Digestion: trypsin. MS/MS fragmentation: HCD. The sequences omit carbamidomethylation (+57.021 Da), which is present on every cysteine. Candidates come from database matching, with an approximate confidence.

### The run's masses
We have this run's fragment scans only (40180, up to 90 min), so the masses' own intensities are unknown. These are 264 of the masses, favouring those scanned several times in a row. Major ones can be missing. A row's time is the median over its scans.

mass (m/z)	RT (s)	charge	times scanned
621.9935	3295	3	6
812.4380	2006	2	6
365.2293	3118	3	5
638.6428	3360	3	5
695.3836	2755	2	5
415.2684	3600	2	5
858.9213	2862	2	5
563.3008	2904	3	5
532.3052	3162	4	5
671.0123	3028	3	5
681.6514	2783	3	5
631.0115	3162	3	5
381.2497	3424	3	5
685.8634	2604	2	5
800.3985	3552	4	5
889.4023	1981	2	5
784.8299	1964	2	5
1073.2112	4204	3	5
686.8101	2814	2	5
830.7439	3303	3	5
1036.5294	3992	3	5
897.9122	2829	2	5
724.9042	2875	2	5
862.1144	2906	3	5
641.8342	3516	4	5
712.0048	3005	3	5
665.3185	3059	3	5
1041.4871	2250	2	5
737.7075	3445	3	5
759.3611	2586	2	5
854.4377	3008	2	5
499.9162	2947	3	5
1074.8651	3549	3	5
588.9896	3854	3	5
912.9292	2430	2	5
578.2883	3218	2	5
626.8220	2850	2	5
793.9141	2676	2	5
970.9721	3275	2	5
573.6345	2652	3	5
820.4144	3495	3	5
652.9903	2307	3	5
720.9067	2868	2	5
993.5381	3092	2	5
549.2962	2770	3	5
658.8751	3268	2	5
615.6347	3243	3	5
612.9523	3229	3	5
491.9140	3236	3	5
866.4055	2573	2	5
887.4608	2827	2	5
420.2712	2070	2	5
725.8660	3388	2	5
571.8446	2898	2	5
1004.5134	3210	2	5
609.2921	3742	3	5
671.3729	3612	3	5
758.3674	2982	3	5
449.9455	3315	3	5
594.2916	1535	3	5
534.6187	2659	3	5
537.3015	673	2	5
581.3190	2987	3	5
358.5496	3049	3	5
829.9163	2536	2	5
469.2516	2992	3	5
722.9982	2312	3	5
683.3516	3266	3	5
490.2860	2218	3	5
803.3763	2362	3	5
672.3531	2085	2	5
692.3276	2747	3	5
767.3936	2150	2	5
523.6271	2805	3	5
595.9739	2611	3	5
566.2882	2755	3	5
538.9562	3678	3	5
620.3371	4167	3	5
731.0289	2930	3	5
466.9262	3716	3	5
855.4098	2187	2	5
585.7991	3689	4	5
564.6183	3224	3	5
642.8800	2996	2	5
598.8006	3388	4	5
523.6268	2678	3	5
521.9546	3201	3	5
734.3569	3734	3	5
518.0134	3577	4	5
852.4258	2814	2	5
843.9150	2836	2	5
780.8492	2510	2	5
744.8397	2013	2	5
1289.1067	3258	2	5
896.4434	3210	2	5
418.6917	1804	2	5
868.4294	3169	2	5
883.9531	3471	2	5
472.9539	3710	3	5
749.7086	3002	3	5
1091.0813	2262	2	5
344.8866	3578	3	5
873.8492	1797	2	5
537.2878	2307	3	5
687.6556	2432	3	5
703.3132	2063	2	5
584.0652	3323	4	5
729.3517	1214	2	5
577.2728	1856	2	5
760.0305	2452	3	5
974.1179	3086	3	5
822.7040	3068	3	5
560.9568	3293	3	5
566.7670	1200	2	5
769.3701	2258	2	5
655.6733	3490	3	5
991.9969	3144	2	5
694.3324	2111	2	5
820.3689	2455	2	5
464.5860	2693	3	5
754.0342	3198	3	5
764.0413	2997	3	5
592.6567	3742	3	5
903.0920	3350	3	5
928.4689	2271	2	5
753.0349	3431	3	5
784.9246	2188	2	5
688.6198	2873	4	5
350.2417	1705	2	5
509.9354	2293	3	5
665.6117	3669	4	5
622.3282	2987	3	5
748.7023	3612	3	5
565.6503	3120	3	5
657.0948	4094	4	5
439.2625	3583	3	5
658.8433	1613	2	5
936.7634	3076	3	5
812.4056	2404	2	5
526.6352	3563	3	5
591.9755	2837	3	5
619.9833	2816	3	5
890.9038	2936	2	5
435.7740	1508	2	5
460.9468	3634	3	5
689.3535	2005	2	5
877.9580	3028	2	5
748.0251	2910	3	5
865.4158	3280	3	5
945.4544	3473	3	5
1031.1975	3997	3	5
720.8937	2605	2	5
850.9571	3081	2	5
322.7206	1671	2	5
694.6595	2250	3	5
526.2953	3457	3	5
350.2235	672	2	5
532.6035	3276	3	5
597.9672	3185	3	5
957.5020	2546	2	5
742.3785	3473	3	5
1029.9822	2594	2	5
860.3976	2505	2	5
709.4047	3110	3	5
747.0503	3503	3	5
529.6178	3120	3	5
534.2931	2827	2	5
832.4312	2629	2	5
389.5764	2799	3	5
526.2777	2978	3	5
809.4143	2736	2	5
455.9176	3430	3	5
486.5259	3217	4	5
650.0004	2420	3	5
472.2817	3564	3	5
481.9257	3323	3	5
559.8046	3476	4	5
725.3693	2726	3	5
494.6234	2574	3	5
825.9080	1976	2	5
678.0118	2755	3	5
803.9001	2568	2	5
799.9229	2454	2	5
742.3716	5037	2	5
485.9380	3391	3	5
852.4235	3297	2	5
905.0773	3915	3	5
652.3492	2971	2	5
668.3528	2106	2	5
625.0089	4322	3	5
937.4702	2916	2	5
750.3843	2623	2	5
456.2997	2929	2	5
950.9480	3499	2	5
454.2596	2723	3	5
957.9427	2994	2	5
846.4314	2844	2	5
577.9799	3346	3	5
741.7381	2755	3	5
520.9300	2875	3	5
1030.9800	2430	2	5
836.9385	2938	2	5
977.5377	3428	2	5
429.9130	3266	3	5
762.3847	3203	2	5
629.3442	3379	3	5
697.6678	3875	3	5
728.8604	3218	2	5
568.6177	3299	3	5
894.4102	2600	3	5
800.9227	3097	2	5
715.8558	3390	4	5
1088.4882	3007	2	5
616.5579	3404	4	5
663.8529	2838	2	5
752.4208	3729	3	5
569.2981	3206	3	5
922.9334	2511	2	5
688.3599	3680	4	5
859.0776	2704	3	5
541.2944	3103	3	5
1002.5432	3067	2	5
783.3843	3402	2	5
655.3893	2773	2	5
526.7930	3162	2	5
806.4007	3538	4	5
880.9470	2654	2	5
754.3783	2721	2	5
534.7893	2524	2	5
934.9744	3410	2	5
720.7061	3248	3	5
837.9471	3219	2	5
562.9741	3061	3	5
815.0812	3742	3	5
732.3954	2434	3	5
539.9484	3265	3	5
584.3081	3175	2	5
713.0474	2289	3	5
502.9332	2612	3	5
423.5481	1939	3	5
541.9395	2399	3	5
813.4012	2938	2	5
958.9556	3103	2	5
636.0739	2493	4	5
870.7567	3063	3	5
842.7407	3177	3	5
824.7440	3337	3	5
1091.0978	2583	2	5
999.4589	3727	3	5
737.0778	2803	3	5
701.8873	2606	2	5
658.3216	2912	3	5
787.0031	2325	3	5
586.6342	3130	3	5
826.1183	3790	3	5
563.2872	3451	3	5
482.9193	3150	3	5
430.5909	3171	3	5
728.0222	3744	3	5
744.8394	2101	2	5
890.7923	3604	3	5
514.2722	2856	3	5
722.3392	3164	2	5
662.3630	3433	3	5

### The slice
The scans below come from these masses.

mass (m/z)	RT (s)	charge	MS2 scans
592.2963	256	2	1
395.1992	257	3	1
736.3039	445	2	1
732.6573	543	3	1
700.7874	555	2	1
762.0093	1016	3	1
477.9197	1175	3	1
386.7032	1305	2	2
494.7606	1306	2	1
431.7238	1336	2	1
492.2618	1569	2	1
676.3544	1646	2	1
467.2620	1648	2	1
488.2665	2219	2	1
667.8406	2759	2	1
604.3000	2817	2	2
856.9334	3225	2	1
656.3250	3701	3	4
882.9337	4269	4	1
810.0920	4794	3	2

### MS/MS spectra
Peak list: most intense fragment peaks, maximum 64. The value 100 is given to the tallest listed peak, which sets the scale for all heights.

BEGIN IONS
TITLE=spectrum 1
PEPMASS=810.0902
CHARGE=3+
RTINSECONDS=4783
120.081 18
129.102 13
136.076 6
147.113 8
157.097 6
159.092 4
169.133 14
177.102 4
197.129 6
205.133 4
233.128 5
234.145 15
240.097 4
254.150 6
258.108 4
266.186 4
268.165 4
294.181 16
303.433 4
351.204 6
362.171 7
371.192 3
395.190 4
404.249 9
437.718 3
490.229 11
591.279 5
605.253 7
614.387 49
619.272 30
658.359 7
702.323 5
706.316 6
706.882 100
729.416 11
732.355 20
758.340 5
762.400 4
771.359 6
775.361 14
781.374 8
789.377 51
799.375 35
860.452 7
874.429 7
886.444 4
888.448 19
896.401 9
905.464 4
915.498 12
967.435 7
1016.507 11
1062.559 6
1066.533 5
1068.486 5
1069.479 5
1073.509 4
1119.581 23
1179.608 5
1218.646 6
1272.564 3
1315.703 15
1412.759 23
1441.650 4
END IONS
Leading candidate: AFE[Methyl]QELGVQPPVGFWDPLGLSK (50%)
Peak annotations:
120.081	imm(F)
129.102	y1-H2O
147.113	y1
157.097	GV internal
159.092	imm(W)
169.133	PV-CO internal
197.129	PV internal
234.145	y2
240.097	QE-H2O internal
254.150	PVG internal
258.108	QE internal
268.165	PLG internal
294.181	PPV internal
351.204	PPVG internal
362.171	b3
371.192	QEL internal
404.249	y4
490.229	b4
591.279	a5
614.387	y6
619.272	b5
658.359	y12²⁺
702.323	PVGFWD internal
706.882	y13²⁺
729.416	y7
732.355	b6
762.400	y14-NH3²⁺
771.359	b7-H2O
789.377	b7
860.452	a8
888.448	b8
915.498	y8
1016.507	b9
1062.559	y9
1119.581	y10
1218.646	y11
1315.703	y12
1412.759	y13

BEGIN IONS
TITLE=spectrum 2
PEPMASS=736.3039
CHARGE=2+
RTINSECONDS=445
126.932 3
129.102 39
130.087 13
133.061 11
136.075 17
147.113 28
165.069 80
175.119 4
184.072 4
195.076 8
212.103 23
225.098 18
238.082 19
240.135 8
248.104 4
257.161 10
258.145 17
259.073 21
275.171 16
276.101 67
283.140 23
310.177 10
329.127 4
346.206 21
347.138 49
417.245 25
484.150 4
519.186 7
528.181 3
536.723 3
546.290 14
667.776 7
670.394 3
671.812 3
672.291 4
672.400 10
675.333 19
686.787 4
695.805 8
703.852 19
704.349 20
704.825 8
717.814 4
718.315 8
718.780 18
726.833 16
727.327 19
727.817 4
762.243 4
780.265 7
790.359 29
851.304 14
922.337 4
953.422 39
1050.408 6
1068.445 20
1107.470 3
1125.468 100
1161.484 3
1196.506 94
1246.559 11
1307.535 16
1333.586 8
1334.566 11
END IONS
Leading candidate: M[Oxidation]QAGDYDEEAAQK (99%)
Peak annotations:
129.102	y1-H2O
130.087	y1-NH3
136.075	imm(Y)
147.113	y1
212.103	b2-CH4SO
248.104	a2
257.161	y2-H2O
258.145	y2-NH3
259.073	b2-NH3
275.171	y2
276.101	b2
283.140	b3-CH4SO
329.127	b3-H2O
346.206	y3
347.138	b3
417.245	y4
519.186	b5
546.290	y5
675.333	y6
790.359	y7
953.422	y8
1068.445	y9
1125.468	y10
1196.506	y11
1307.535	y12-NH3

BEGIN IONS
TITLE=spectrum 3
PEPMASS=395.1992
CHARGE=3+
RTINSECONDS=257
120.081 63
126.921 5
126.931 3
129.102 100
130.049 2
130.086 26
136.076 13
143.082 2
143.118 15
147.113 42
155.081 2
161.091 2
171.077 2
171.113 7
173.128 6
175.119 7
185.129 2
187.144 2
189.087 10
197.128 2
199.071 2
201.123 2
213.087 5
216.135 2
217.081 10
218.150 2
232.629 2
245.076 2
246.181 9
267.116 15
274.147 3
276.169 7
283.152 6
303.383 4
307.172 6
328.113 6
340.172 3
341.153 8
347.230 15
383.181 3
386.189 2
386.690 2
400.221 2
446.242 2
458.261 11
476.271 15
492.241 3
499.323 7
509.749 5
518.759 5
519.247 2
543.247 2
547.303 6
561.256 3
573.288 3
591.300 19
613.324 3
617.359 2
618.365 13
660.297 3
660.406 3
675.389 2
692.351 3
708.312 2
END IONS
Leading candidate: FKSETDETVK (99%)
Peak annotations:
120.081	imm(F)
129.102	y1-H2O
130.086	y1-NH3
147.113	y1
173.128	TV-CO internal
189.087	SE-CO internal
199.071	SE-H2O internal
201.123	TV internal
216.135	KS internal
217.081	SE internal
245.076	DE internal
246.181	y2
276.169	b2
347.230	y3
458.261	y4-H2O
476.271	y4
492.241	b4
509.749	y9-H2O²⁺
518.759	y9²⁺
519.247	b9²⁺
573.288	y5-H2O
591.300	y5
692.351	y6
708.312	b6

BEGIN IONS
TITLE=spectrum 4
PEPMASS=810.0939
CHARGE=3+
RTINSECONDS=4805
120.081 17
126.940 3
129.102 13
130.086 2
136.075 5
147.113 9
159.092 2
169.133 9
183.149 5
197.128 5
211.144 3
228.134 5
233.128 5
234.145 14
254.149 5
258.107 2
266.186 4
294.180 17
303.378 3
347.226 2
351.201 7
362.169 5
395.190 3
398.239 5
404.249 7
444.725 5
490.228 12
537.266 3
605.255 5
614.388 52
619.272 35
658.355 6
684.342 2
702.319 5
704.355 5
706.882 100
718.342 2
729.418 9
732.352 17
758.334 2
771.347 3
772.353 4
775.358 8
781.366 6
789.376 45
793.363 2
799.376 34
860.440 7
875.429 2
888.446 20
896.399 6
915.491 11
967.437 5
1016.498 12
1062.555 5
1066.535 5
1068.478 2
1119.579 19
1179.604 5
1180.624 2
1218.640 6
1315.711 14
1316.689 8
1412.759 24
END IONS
Leading candidate: AFE[Methyl]QELGVQPPVGFWDPLGLSK (50%)
Peak annotations:
120.081	imm(F)
129.102	y1-H2O
130.086	y1-NH3
147.113	y1
159.092	imm(W)
169.133	PV-CO internal
183.149	PL-CO internal
197.128	PV internal
211.144	PL internal
228.134	VQ internal
234.145	y2
254.149	PVG internal
258.107	QE internal
294.180	PPV internal
347.226	y3
351.201	PPVG internal
362.169	b3
398.239	LGVQ internal
404.249	y4
490.228	b4
614.388	y6
619.272	b5
658.355	y12²⁺
702.319	PVGFWD internal
706.882	y13²⁺
729.418	y7
732.352	b6
772.353	b7-NH3
789.376	b7
888.446	b8
915.491	y8
1016.498	b9
1062.555	y9
1119.579	y10
1218.640	y11
1315.711	y12
1412.759	y13

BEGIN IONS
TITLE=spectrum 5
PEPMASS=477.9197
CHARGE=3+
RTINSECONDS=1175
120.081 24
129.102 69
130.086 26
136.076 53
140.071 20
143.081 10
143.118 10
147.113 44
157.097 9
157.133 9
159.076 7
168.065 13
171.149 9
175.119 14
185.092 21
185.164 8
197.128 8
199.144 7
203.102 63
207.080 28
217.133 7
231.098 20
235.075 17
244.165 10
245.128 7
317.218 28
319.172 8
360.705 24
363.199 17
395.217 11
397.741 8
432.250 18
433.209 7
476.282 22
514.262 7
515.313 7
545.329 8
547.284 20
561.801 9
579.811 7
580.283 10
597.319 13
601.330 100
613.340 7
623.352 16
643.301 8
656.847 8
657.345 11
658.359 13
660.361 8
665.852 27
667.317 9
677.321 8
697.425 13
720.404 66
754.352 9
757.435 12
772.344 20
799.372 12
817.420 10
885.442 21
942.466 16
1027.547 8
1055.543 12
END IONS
Leading candidate: TEGDRTQVLDGIK (99%)
Peak annotations:
129.102	y1-H2O
130.086	y1-NH3
147.113	y1
203.102	a2
231.098	b2
317.218	y3
432.250	y4
545.329	y5
601.330	y11²⁺
656.847	y12-H2O²⁺
657.345	y12-NH3²⁺
665.852	y12²⁺

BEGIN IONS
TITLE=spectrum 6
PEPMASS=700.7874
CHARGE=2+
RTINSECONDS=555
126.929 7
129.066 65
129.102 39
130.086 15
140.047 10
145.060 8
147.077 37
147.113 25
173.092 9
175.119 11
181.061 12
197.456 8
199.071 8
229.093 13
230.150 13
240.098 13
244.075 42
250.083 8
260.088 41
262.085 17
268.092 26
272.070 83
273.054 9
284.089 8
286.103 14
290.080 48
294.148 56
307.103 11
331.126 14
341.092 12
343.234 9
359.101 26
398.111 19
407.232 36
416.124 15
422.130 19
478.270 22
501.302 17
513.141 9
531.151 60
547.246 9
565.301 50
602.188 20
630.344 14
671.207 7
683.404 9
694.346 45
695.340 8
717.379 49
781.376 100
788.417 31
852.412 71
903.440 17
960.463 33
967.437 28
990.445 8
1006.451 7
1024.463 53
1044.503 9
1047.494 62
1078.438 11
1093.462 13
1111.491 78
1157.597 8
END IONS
Leading candidate: ECSGDASESALM[Oxidation]K (99%)
Peak annotations:
129.102	y1-H2O
130.086	y1-NH3
145.060	SG internal
147.113	y1
230.150	y2-CH4SO
260.088	SGD internal
262.085	a2
272.070	b2-H2O
290.080	b2
294.148	y2
331.126	SGDA internal
343.234	y3-CH4SO
359.101	b3-H2O
407.232	y3
416.124	b4-H2O
478.270	y4
501.302	y5-CH4SO
531.151	b5-H2O
547.246	y11-H2O²⁺
565.301	y5
602.188	b6-H2O
630.344	y6-CH4SO
694.346	y6
717.379	y7-CH4SO
781.376	y7
788.417	y8-CH4SO
852.412	y8
903.440	y9-CH4SO
960.463	y10-CH4SO
967.437	y9
1006.451	y10-H2O
1024.463	y10
1047.494	y11-CH4SO
1111.491	y11

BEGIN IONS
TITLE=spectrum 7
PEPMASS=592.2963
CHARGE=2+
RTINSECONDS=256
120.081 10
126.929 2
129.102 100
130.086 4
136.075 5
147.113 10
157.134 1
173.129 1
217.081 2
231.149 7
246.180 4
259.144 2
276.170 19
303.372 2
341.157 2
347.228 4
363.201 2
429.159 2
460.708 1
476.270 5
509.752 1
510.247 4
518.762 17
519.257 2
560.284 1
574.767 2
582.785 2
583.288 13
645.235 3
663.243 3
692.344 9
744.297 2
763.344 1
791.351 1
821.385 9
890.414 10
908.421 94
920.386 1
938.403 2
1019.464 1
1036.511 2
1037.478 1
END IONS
The same neutral mass as scan 3, at another charge and at about the same time. The peaks in common include that scan's b2, y1, y2, y3, y4, y6 and y9²⁺.
Leading candidate: FKSETDETVK (99%)
Peak annotations:
120.081	imm(F)
129.102	y1-H2O
130.086	y1-NH3
147.113	y1
217.081	SE internal
246.180	y2
259.144	b2-NH3
276.170	b2
347.228	y3
363.201	b3
476.270	y4
509.752	y9-H2O²⁺
518.762	y9²⁺
583.288	prec-H2O²⁺
692.344	y6
821.385	y7
890.414	y8-H2O
908.421	y8
938.403	b8
1019.464	b9-H2O
1036.511	y9
1037.478	b9

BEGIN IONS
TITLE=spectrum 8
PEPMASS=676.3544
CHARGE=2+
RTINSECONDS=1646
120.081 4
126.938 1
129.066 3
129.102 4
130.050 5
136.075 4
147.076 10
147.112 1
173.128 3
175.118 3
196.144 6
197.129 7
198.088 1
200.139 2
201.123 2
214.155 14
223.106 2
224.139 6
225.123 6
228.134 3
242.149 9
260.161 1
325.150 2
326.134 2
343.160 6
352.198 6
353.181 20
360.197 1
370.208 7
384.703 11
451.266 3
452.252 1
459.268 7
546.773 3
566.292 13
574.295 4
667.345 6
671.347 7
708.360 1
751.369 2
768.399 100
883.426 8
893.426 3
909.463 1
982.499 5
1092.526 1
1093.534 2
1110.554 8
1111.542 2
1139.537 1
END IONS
Leading candidate: QIQVDPPDVQGR (99%)
Peak annotations:
175.118	y1
200.139	QV-CO internal
214.155	a2
224.139	b2-H2O
225.123	b2-NH3
228.134	QV internal
242.149	b2
343.160	QVD internal
352.198	b3-H2O
353.181	b3-NH3
360.197	y3
370.208	b3
384.703	y7²⁺
451.266	b4-H2O
452.252	b4-NH3
459.268	y4
546.773	y10-H2O²⁺
566.292	b5-H2O
574.295	y5
667.345	prec-H2O²⁺
671.347	y6
751.369	y7-NH3
768.399	y7
883.426	y8
982.499	y9
1093.534	y10-NH3
1110.554	y10

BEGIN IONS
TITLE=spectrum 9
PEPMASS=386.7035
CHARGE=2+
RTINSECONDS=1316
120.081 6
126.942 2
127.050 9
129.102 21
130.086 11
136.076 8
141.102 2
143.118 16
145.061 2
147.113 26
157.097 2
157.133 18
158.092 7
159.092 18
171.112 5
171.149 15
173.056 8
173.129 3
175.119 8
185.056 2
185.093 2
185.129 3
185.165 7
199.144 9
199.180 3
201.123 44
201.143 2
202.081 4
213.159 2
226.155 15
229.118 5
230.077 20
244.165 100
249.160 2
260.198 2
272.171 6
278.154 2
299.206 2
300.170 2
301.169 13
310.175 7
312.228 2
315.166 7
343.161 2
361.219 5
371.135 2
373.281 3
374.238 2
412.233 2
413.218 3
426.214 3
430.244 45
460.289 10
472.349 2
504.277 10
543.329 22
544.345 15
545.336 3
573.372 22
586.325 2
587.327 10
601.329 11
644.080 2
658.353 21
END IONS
Leading candidate: GGDIWPK (98%)
Peak annotations:
129.102	y1-H2O
130.086	y1-NH3
145.061	GD-CO internal
147.113	y1
159.092	imm(W)
173.056	GD internal
201.123	DI-CO internal
202.081	a3
226.155	y2-H2O
229.118	DI internal
230.077	b3
244.165	y2
272.171	y4²⁺
300.170	IW internal
315.166	a4
343.161	b4
412.233	y3-H2O
413.218	y3-NH3
430.244	y3
543.329	y4
658.353	y5

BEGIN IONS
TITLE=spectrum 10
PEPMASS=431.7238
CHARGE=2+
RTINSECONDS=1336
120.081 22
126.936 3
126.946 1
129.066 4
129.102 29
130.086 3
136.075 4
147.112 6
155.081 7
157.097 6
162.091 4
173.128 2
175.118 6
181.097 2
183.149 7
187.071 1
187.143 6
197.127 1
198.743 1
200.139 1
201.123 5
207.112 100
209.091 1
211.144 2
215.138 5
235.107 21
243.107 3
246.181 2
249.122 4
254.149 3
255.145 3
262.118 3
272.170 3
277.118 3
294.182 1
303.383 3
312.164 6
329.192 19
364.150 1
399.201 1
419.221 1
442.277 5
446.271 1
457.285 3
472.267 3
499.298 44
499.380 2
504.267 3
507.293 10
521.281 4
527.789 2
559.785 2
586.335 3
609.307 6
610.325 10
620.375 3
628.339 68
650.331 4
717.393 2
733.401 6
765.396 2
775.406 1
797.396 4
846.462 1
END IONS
Leading candidate: SFEGIGPR (99%)
Peak annotations:
120.081	imm(F)
155.081	GP internal
175.118	y1
187.071	EG internal
207.112	a2
235.107	b2
249.122	FE-CO internal
255.145	y2-NH3
272.170	y2
277.118	FE internal
312.164	y3-NH3
329.192	y3
364.150	b3
442.277	y4
499.298	y5
610.325	y6-H2O
628.339	y6
775.406	y7

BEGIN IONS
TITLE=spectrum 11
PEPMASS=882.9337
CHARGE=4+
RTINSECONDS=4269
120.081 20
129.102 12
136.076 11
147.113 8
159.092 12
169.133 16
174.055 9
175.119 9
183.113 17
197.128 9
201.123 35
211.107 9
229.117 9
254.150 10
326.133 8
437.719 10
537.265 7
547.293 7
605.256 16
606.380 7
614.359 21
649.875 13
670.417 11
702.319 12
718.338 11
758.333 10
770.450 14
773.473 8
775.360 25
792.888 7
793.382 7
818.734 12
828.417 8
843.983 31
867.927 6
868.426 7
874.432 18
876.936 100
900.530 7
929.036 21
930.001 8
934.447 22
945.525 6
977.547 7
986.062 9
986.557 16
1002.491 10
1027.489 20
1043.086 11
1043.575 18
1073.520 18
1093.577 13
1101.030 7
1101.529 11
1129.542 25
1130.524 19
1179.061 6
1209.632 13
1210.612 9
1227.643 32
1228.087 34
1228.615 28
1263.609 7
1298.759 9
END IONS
Leading candidate: none found

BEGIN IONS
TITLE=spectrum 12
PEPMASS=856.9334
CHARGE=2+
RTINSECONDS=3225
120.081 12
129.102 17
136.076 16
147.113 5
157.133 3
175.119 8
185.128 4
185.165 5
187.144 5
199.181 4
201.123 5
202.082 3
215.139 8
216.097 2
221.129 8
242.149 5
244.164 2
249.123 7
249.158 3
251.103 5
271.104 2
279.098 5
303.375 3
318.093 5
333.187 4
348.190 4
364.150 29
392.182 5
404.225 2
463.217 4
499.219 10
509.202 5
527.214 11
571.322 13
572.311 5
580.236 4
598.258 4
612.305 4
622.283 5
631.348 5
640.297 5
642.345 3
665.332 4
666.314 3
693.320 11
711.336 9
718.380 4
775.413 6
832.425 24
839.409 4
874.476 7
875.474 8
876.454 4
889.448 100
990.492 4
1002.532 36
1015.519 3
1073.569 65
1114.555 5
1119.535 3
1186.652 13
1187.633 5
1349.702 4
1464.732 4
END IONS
Leading candidate: TFDYIAIGGGSGGLASAR (99%)
Peak annotations:
120.081	imm(F)
136.076	imm(Y)
157.133	IA-CO internal
175.119	y1
185.128	IA internal
202.082	GGS internal
221.129	a2
242.149	AIG internal
249.123	b2
251.103	DY-CO internal
279.098	DY internal
333.187	y3
348.190	YIA internal
364.150	b3
392.182	DYI internal
404.225	y4
463.217	DYIA internal
499.219	a4
509.202	b4-H2O
527.214	b4
612.305	a5
622.283	b5-H2O
631.348	y7
640.297	b5
693.320	b6-H2O
711.336	b6
718.380	y8
832.425	y10
889.448	y11
1002.532	y12
1073.569	y13
1186.652	y14
1464.732	y16

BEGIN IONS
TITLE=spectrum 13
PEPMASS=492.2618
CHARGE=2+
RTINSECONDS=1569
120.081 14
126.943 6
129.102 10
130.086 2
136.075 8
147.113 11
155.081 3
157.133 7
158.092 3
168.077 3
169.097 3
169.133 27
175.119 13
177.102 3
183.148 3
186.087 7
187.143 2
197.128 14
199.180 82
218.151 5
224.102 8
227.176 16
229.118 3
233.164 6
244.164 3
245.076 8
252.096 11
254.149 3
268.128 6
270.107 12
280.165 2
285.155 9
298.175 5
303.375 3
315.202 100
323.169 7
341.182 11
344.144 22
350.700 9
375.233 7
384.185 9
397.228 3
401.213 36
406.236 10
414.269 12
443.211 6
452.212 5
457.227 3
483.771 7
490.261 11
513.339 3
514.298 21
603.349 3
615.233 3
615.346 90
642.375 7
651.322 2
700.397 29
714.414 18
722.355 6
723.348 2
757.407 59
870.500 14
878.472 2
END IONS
Leading candidate: DGPVTIPER (98%)
Peak annotations:
158.092	y1-NH3
175.119	y1
252.096	b3-H2O
254.149	GPV internal
270.107	b3
280.165	PVT-H2O internal
298.175	PVT internal
384.185	y3-NH3
397.228	y7-H2O²⁺
401.213	y3
406.236	y7²⁺
452.212	b5-H2O
514.298	y4
615.346	y5
714.414	y6
Likely co-fragmented peptide: IIDEVVPAK [z=2] - y1 147.113, y2 218.151, b2 227.176, y3 315.202, y4 414.269, y5 513.339, y7 757.407

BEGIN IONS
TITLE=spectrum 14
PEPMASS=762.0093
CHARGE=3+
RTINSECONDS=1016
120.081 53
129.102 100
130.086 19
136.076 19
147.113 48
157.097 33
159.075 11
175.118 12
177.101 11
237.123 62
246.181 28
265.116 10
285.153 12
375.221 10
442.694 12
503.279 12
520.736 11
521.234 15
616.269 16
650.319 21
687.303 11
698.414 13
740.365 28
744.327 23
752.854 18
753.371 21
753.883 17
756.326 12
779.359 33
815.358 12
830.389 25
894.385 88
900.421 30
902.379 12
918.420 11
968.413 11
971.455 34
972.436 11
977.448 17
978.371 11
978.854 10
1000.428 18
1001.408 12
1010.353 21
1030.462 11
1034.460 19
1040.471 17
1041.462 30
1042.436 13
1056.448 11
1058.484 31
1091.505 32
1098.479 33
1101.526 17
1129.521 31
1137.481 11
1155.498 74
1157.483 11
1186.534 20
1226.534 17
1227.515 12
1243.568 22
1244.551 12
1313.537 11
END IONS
Leading candidate: GVQTDRQDASAGGFDEM[Oxidation]QEVK (99%)
Peak annotations:
120.081	imm(F)
129.102	a2
130.086	y1-NH3
147.113	y1
157.097	b2
159.075	AS internal
246.181	y2
285.153	b3
375.221	y3
503.279	y4
520.736	b10-H2O²⁺
521.234	y8²⁺
650.319	y5
687.303	b14-NH3²⁺
744.327	b15-H2O²⁺
756.326	prec-NH3³⁺
779.359	y6
830.389	y7-CH4SO
894.385	y7
900.421	b8
971.455	b9
1000.428	y18²⁺
1040.471	b10-H2O
1041.462	y8
1058.484	b10
1091.505	y10-CH4SO
1098.479	y9
1101.526	a11
1129.521	b11
1137.481	y10-H2O
1155.498	y10
1186.534	b12
1226.534	y11
1243.568	b13

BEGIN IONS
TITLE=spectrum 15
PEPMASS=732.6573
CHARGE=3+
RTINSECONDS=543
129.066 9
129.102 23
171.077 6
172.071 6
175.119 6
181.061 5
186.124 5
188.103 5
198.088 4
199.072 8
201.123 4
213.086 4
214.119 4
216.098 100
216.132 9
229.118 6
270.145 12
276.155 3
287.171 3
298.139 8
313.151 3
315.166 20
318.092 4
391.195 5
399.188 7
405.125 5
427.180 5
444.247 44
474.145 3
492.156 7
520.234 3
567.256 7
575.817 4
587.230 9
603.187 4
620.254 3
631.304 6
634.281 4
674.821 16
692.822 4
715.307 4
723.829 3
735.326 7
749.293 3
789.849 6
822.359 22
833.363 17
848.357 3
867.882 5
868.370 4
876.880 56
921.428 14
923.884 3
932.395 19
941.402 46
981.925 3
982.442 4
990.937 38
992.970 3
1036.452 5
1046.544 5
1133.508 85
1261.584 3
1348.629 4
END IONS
Leading candidate: TNVESSDDSKPDVSTNESER (99%)
Peak annotations:
175.119	y1
186.124	NV-CO internal
188.103	a2
198.088	b2-H2O
199.072	b2-NH3
201.123	VE-CO internal
213.086	PD internal
214.119	NV internal
216.098	b2
216.132	SK internal
229.118	VE internal
287.171	a3
298.139	b3-NH3
315.166	b3
318.092	SDD internal
391.195	y3
399.188	PDVS internal
405.125	SSDD internal
427.180	b4-NH3
520.234	y4
567.256	y10²⁺
631.304	y11²⁺
634.281	y5
674.821	y12²⁺
735.326	y6
789.849	y14²⁺
822.359	y7
833.363	y15²⁺
867.882	y16-H2O²⁺
868.370	y16-NH3²⁺
876.880	y16²⁺
921.428	y8
932.395	y17-H2O²⁺
941.402	y17²⁺
981.925	y18-H2O²⁺
990.937	y18²⁺
1036.452	y9
1133.508	y10
1348.629	y12

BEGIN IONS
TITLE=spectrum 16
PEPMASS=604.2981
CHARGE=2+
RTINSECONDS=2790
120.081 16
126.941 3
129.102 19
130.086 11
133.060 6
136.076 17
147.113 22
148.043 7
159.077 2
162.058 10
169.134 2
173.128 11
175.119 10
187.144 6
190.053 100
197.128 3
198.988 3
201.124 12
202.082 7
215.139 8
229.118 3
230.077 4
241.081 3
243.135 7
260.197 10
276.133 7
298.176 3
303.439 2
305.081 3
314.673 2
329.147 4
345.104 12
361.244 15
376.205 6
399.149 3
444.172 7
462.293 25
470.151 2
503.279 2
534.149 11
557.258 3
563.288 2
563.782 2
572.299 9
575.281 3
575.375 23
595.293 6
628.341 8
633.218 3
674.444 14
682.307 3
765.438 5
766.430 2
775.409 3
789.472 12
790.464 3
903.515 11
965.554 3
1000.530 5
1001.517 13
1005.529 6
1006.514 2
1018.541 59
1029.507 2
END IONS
Leading candidate: [Acetyl]-M[Oxidation]DNDVLTTLK (99%)
Peak annotations:
129.102	y1-H2O
130.086	y1-NH3
147.113	y1
162.058	a1
187.144	LT-CO internal
190.053	b1
197.128	LT-H2O internal
202.082	DN-CO internal
215.139	LT internal
230.077	DN internal
241.081	b2-CH4SO
260.197	y2
305.081	b2
329.147	NDV internal
345.104	DND internal
361.244	y3
444.172	DNDV internal
462.293	y4
470.151	b4-CH4SO
534.149	b4
572.299	prec-CH4SO²⁺
575.375	y5
595.293	prec-H2O²⁺
633.218	b5
674.444	y6
682.307	b6-CH4SO
789.472	y7
903.515	y8
1000.530	y9-H2O
1001.517	y9-NH3
1018.541	y9

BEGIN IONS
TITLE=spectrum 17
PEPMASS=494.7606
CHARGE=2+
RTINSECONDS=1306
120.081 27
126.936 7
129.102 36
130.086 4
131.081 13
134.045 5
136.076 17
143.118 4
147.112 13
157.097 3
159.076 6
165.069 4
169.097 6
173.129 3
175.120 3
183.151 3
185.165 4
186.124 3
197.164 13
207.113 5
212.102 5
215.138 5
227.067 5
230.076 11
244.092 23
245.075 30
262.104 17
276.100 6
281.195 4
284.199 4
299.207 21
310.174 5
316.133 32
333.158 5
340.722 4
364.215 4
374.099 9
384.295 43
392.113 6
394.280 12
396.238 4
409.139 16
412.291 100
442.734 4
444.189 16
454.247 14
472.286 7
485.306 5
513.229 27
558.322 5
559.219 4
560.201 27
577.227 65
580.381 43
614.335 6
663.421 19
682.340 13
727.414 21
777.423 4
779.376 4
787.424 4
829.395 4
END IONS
Leading candidate: KGLIPAM[Oxidation]QD (99%)
Peak annotations:
134.045	y1
169.097	b2-NH3
186.124	b2
244.092	y2-H2O
245.075	y2-NH3
262.104	y2
276.100	M[Oxidation]Q internal
281.195	b3-H2O
284.199	GLI internal
299.207	b3
316.133	PAM[Oxidation] internal
364.215	b7²⁺
384.295	a4
392.113	y3-NH3
394.280	b4-H2O
409.139	y3
412.291	b4
444.189	PAM[Oxidation]Q internal
513.229	y5-CH4SO
559.219	y5-H2O
560.201	y5-NH3
577.227	y5
580.381	b6
663.421	b7-CH4SO
727.414	b7

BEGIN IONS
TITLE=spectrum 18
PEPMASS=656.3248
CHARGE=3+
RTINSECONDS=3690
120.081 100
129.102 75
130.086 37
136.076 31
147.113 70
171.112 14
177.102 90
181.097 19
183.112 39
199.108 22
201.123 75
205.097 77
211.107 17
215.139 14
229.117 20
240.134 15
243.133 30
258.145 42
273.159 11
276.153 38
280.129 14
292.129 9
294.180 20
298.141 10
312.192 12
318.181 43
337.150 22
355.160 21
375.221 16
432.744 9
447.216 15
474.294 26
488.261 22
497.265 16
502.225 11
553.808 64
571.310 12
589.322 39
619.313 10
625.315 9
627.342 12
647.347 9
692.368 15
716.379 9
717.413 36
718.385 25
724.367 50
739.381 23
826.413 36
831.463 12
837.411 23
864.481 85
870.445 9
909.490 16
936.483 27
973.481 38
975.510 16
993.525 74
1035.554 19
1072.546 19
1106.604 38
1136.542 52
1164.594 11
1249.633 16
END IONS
Leading candidate: EVSGFPTIYFSPM[Oxidation]YGKK (98%)
Peak annotations:
120.081	imm(F)
129.102	y1-H2O
130.086	y1-NH3
136.076	imm(Y)
147.113	y1
201.123	a2
211.107	b2-H2O
229.117	b2
292.129	SGF internal
294.180	PTI-H2O internal
298.141	b3-H2O
312.192	PTI internal
355.160	b4-H2O
502.225	b5-H2O
625.315	y10²⁺
692.368	y12-CH4SO²⁺
724.367	y12²⁺
739.381	y6
826.413	y7
973.481	y8
1072.546	y9-CH4SO
1136.542	y9
1249.633	y10

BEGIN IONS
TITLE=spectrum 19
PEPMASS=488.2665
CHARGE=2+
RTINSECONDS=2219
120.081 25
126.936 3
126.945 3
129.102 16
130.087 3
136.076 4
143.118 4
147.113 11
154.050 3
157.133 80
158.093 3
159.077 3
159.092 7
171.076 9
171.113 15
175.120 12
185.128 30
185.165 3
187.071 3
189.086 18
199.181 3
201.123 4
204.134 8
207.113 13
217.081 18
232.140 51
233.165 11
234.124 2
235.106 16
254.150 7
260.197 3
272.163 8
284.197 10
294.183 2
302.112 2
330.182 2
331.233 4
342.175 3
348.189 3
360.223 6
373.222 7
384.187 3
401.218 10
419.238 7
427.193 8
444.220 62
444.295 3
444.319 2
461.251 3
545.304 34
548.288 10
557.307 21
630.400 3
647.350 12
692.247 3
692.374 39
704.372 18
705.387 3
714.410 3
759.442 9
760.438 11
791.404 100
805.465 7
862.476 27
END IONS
Leading candidate: AISFIPDGR (99%)
Peak annotations:
120.081	imm(F)
157.133	a2
158.093	y1-NH3
175.120	y1
185.128	b2
201.123	IS internal
207.113	SF-CO internal
232.140	y2
235.106	SF internal
254.150	b3-H2O
272.163	b3
330.182	ISF-H2O internal
348.189	ISF internal
401.218	b4-H2O
427.193	y4-NH3
444.220	y4
557.307	y5
704.372	y6
791.404	y7

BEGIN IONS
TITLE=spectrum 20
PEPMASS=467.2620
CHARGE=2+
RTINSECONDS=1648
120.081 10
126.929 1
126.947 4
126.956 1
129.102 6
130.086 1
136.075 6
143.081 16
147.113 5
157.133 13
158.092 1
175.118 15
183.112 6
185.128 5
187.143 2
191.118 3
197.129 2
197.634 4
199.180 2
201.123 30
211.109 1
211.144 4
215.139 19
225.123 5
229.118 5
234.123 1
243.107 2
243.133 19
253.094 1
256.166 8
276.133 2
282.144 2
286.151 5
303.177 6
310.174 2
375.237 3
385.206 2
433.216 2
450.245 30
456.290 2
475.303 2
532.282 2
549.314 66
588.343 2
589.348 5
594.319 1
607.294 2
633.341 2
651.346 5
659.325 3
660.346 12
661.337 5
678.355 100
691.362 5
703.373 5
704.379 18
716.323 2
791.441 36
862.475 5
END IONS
Leading candidate: AAIEVFQR (99%)
Peak annotations:
120.081	imm(F)
143.081	b2
157.133	AI-CO internal
158.092	y1-NH3
175.118	y1
185.128	AI internal
201.123	EV-CO internal
211.109	EV-H2O internal
215.139	IE-CO internal
225.123	IE-H2O internal
229.118	EV internal
243.133	IE internal
256.166	b3
276.133	FQ internal
286.151	y2-NH3
303.177	y2
385.206	b4
433.216	y3-NH3
450.245	y3
532.282	y4-NH3
549.314	y4
660.346	y5-H2O
678.355	y5
791.441	y6
862.475	y7

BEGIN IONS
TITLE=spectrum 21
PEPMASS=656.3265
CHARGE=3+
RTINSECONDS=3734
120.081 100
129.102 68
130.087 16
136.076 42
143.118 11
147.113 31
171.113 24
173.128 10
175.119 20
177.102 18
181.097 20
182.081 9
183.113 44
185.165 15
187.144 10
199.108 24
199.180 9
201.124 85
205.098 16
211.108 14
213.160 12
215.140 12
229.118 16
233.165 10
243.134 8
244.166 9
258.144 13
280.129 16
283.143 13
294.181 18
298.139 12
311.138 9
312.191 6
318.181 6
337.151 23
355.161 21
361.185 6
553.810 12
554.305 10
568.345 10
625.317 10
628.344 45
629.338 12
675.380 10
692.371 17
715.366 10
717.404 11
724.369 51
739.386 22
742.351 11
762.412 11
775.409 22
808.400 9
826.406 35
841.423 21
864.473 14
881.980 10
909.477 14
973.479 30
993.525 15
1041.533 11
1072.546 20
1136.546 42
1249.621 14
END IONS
Same precursor as scan 18. Shared peaks include scan 18's y1, y6, y7, y8, y9, y10, y10²⁺ and y12²⁺.
Leading candidate: EVSGFPTIYFSPM[Oxidation]YGKK (98%)
Peak annotations:
120.081	imm(F)
129.102	y1-H2O
130.087	y1-NH3
136.076	imm(Y)
147.113	y1
171.113	PT-CO internal
177.102	GF-CO internal
181.097	PT-H2O internal
187.144	TI-CO internal
199.108	PT internal
201.124	a2
205.098	GF internal
211.108	b2-H2O
215.140	TI internal
229.118	b2
283.143	YF-CO internal
294.181	PTI-H2O internal
298.139	b3-H2O
311.138	YF internal
312.191	PTI internal
355.161	b4-H2O
625.317	y10²⁺
675.380	y6-CH4SO
692.371	y12-CH4SO²⁺
715.366	y12-H2O²⁺
724.369	y12²⁺
739.386	y6
762.412	y7-CH4SO
808.400	y7-H2O
826.406	y7
909.477	y8-CH4SO
973.479	y8
1072.546	y9-CH4SO
1136.546	y9
1249.621	y10

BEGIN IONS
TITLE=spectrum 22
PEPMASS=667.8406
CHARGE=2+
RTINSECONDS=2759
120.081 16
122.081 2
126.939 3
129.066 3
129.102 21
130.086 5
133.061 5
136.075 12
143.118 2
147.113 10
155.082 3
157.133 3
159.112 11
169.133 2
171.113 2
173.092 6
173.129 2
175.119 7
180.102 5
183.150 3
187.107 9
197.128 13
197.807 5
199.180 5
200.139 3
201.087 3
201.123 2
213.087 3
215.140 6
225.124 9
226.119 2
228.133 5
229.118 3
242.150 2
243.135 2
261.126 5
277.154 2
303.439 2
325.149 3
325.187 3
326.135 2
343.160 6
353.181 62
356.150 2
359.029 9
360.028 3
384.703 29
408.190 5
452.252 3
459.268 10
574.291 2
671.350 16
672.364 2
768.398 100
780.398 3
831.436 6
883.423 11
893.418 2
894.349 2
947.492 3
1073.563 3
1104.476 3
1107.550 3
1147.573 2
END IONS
Compared with scan 8, this peptide measures about 17.03 Da lighter. The peaks in common include scan 8's y1, y4, y5, y6, y7, y7²⁺ and y8. Moved by the same mass: scan 8's b2 to 225.124, b3 to 353.181.
Leading candidate: [Gln->pyro-Glu]-QIQVDPPDVQGR (99%)
Peak annotations:
175.119	y1
197.128	a2
200.139	QV-CO internal
213.087	DP internal
225.124	b2
228.133	QV internal
242.150	IQ internal
325.187	a3
343.160	QVD internal
353.181	b3
384.703	y7²⁺
452.252	b4
459.268	y4
574.291	y5
671.350	y6
768.398	y7
883.423	y8

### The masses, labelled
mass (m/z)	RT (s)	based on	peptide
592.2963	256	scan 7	FKSETDETVK
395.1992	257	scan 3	FKSETDETVK
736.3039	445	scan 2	M[Oxidation]QAGDYDEEAAQK
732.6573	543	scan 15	TNVESSDDSKPDVSTNESER
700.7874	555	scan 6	ECSGDASESALM[Oxidation]K
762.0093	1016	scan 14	GVQTDRQDASAGGFDEM[Oxidation]QEVK
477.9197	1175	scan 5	TEGDRTQVLDGIK
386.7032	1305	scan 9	GGDIWPK
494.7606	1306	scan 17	KGLIPAM[Oxidation]QD
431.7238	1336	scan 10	SFEGIGPR
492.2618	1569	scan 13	DGPVTIPER
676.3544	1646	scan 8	QIQVDPPDVQGR
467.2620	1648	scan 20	AAIEVFQR
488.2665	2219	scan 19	AISFIPDGR
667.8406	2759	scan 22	[Gln->pyro-Glu]-QIQVDPPDVQGR
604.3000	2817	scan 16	[Acetyl]-M[Oxidation]DNDVLTTLK
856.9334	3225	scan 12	TFDYIAIGGGSGGLASAR
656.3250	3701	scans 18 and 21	EVSGFPTIYFSPM[Oxidation]YGKK
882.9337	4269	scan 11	unassigned
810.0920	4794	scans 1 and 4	AFE[Methyl]QELGVQPPVGFWDPLGLSK (only a guess)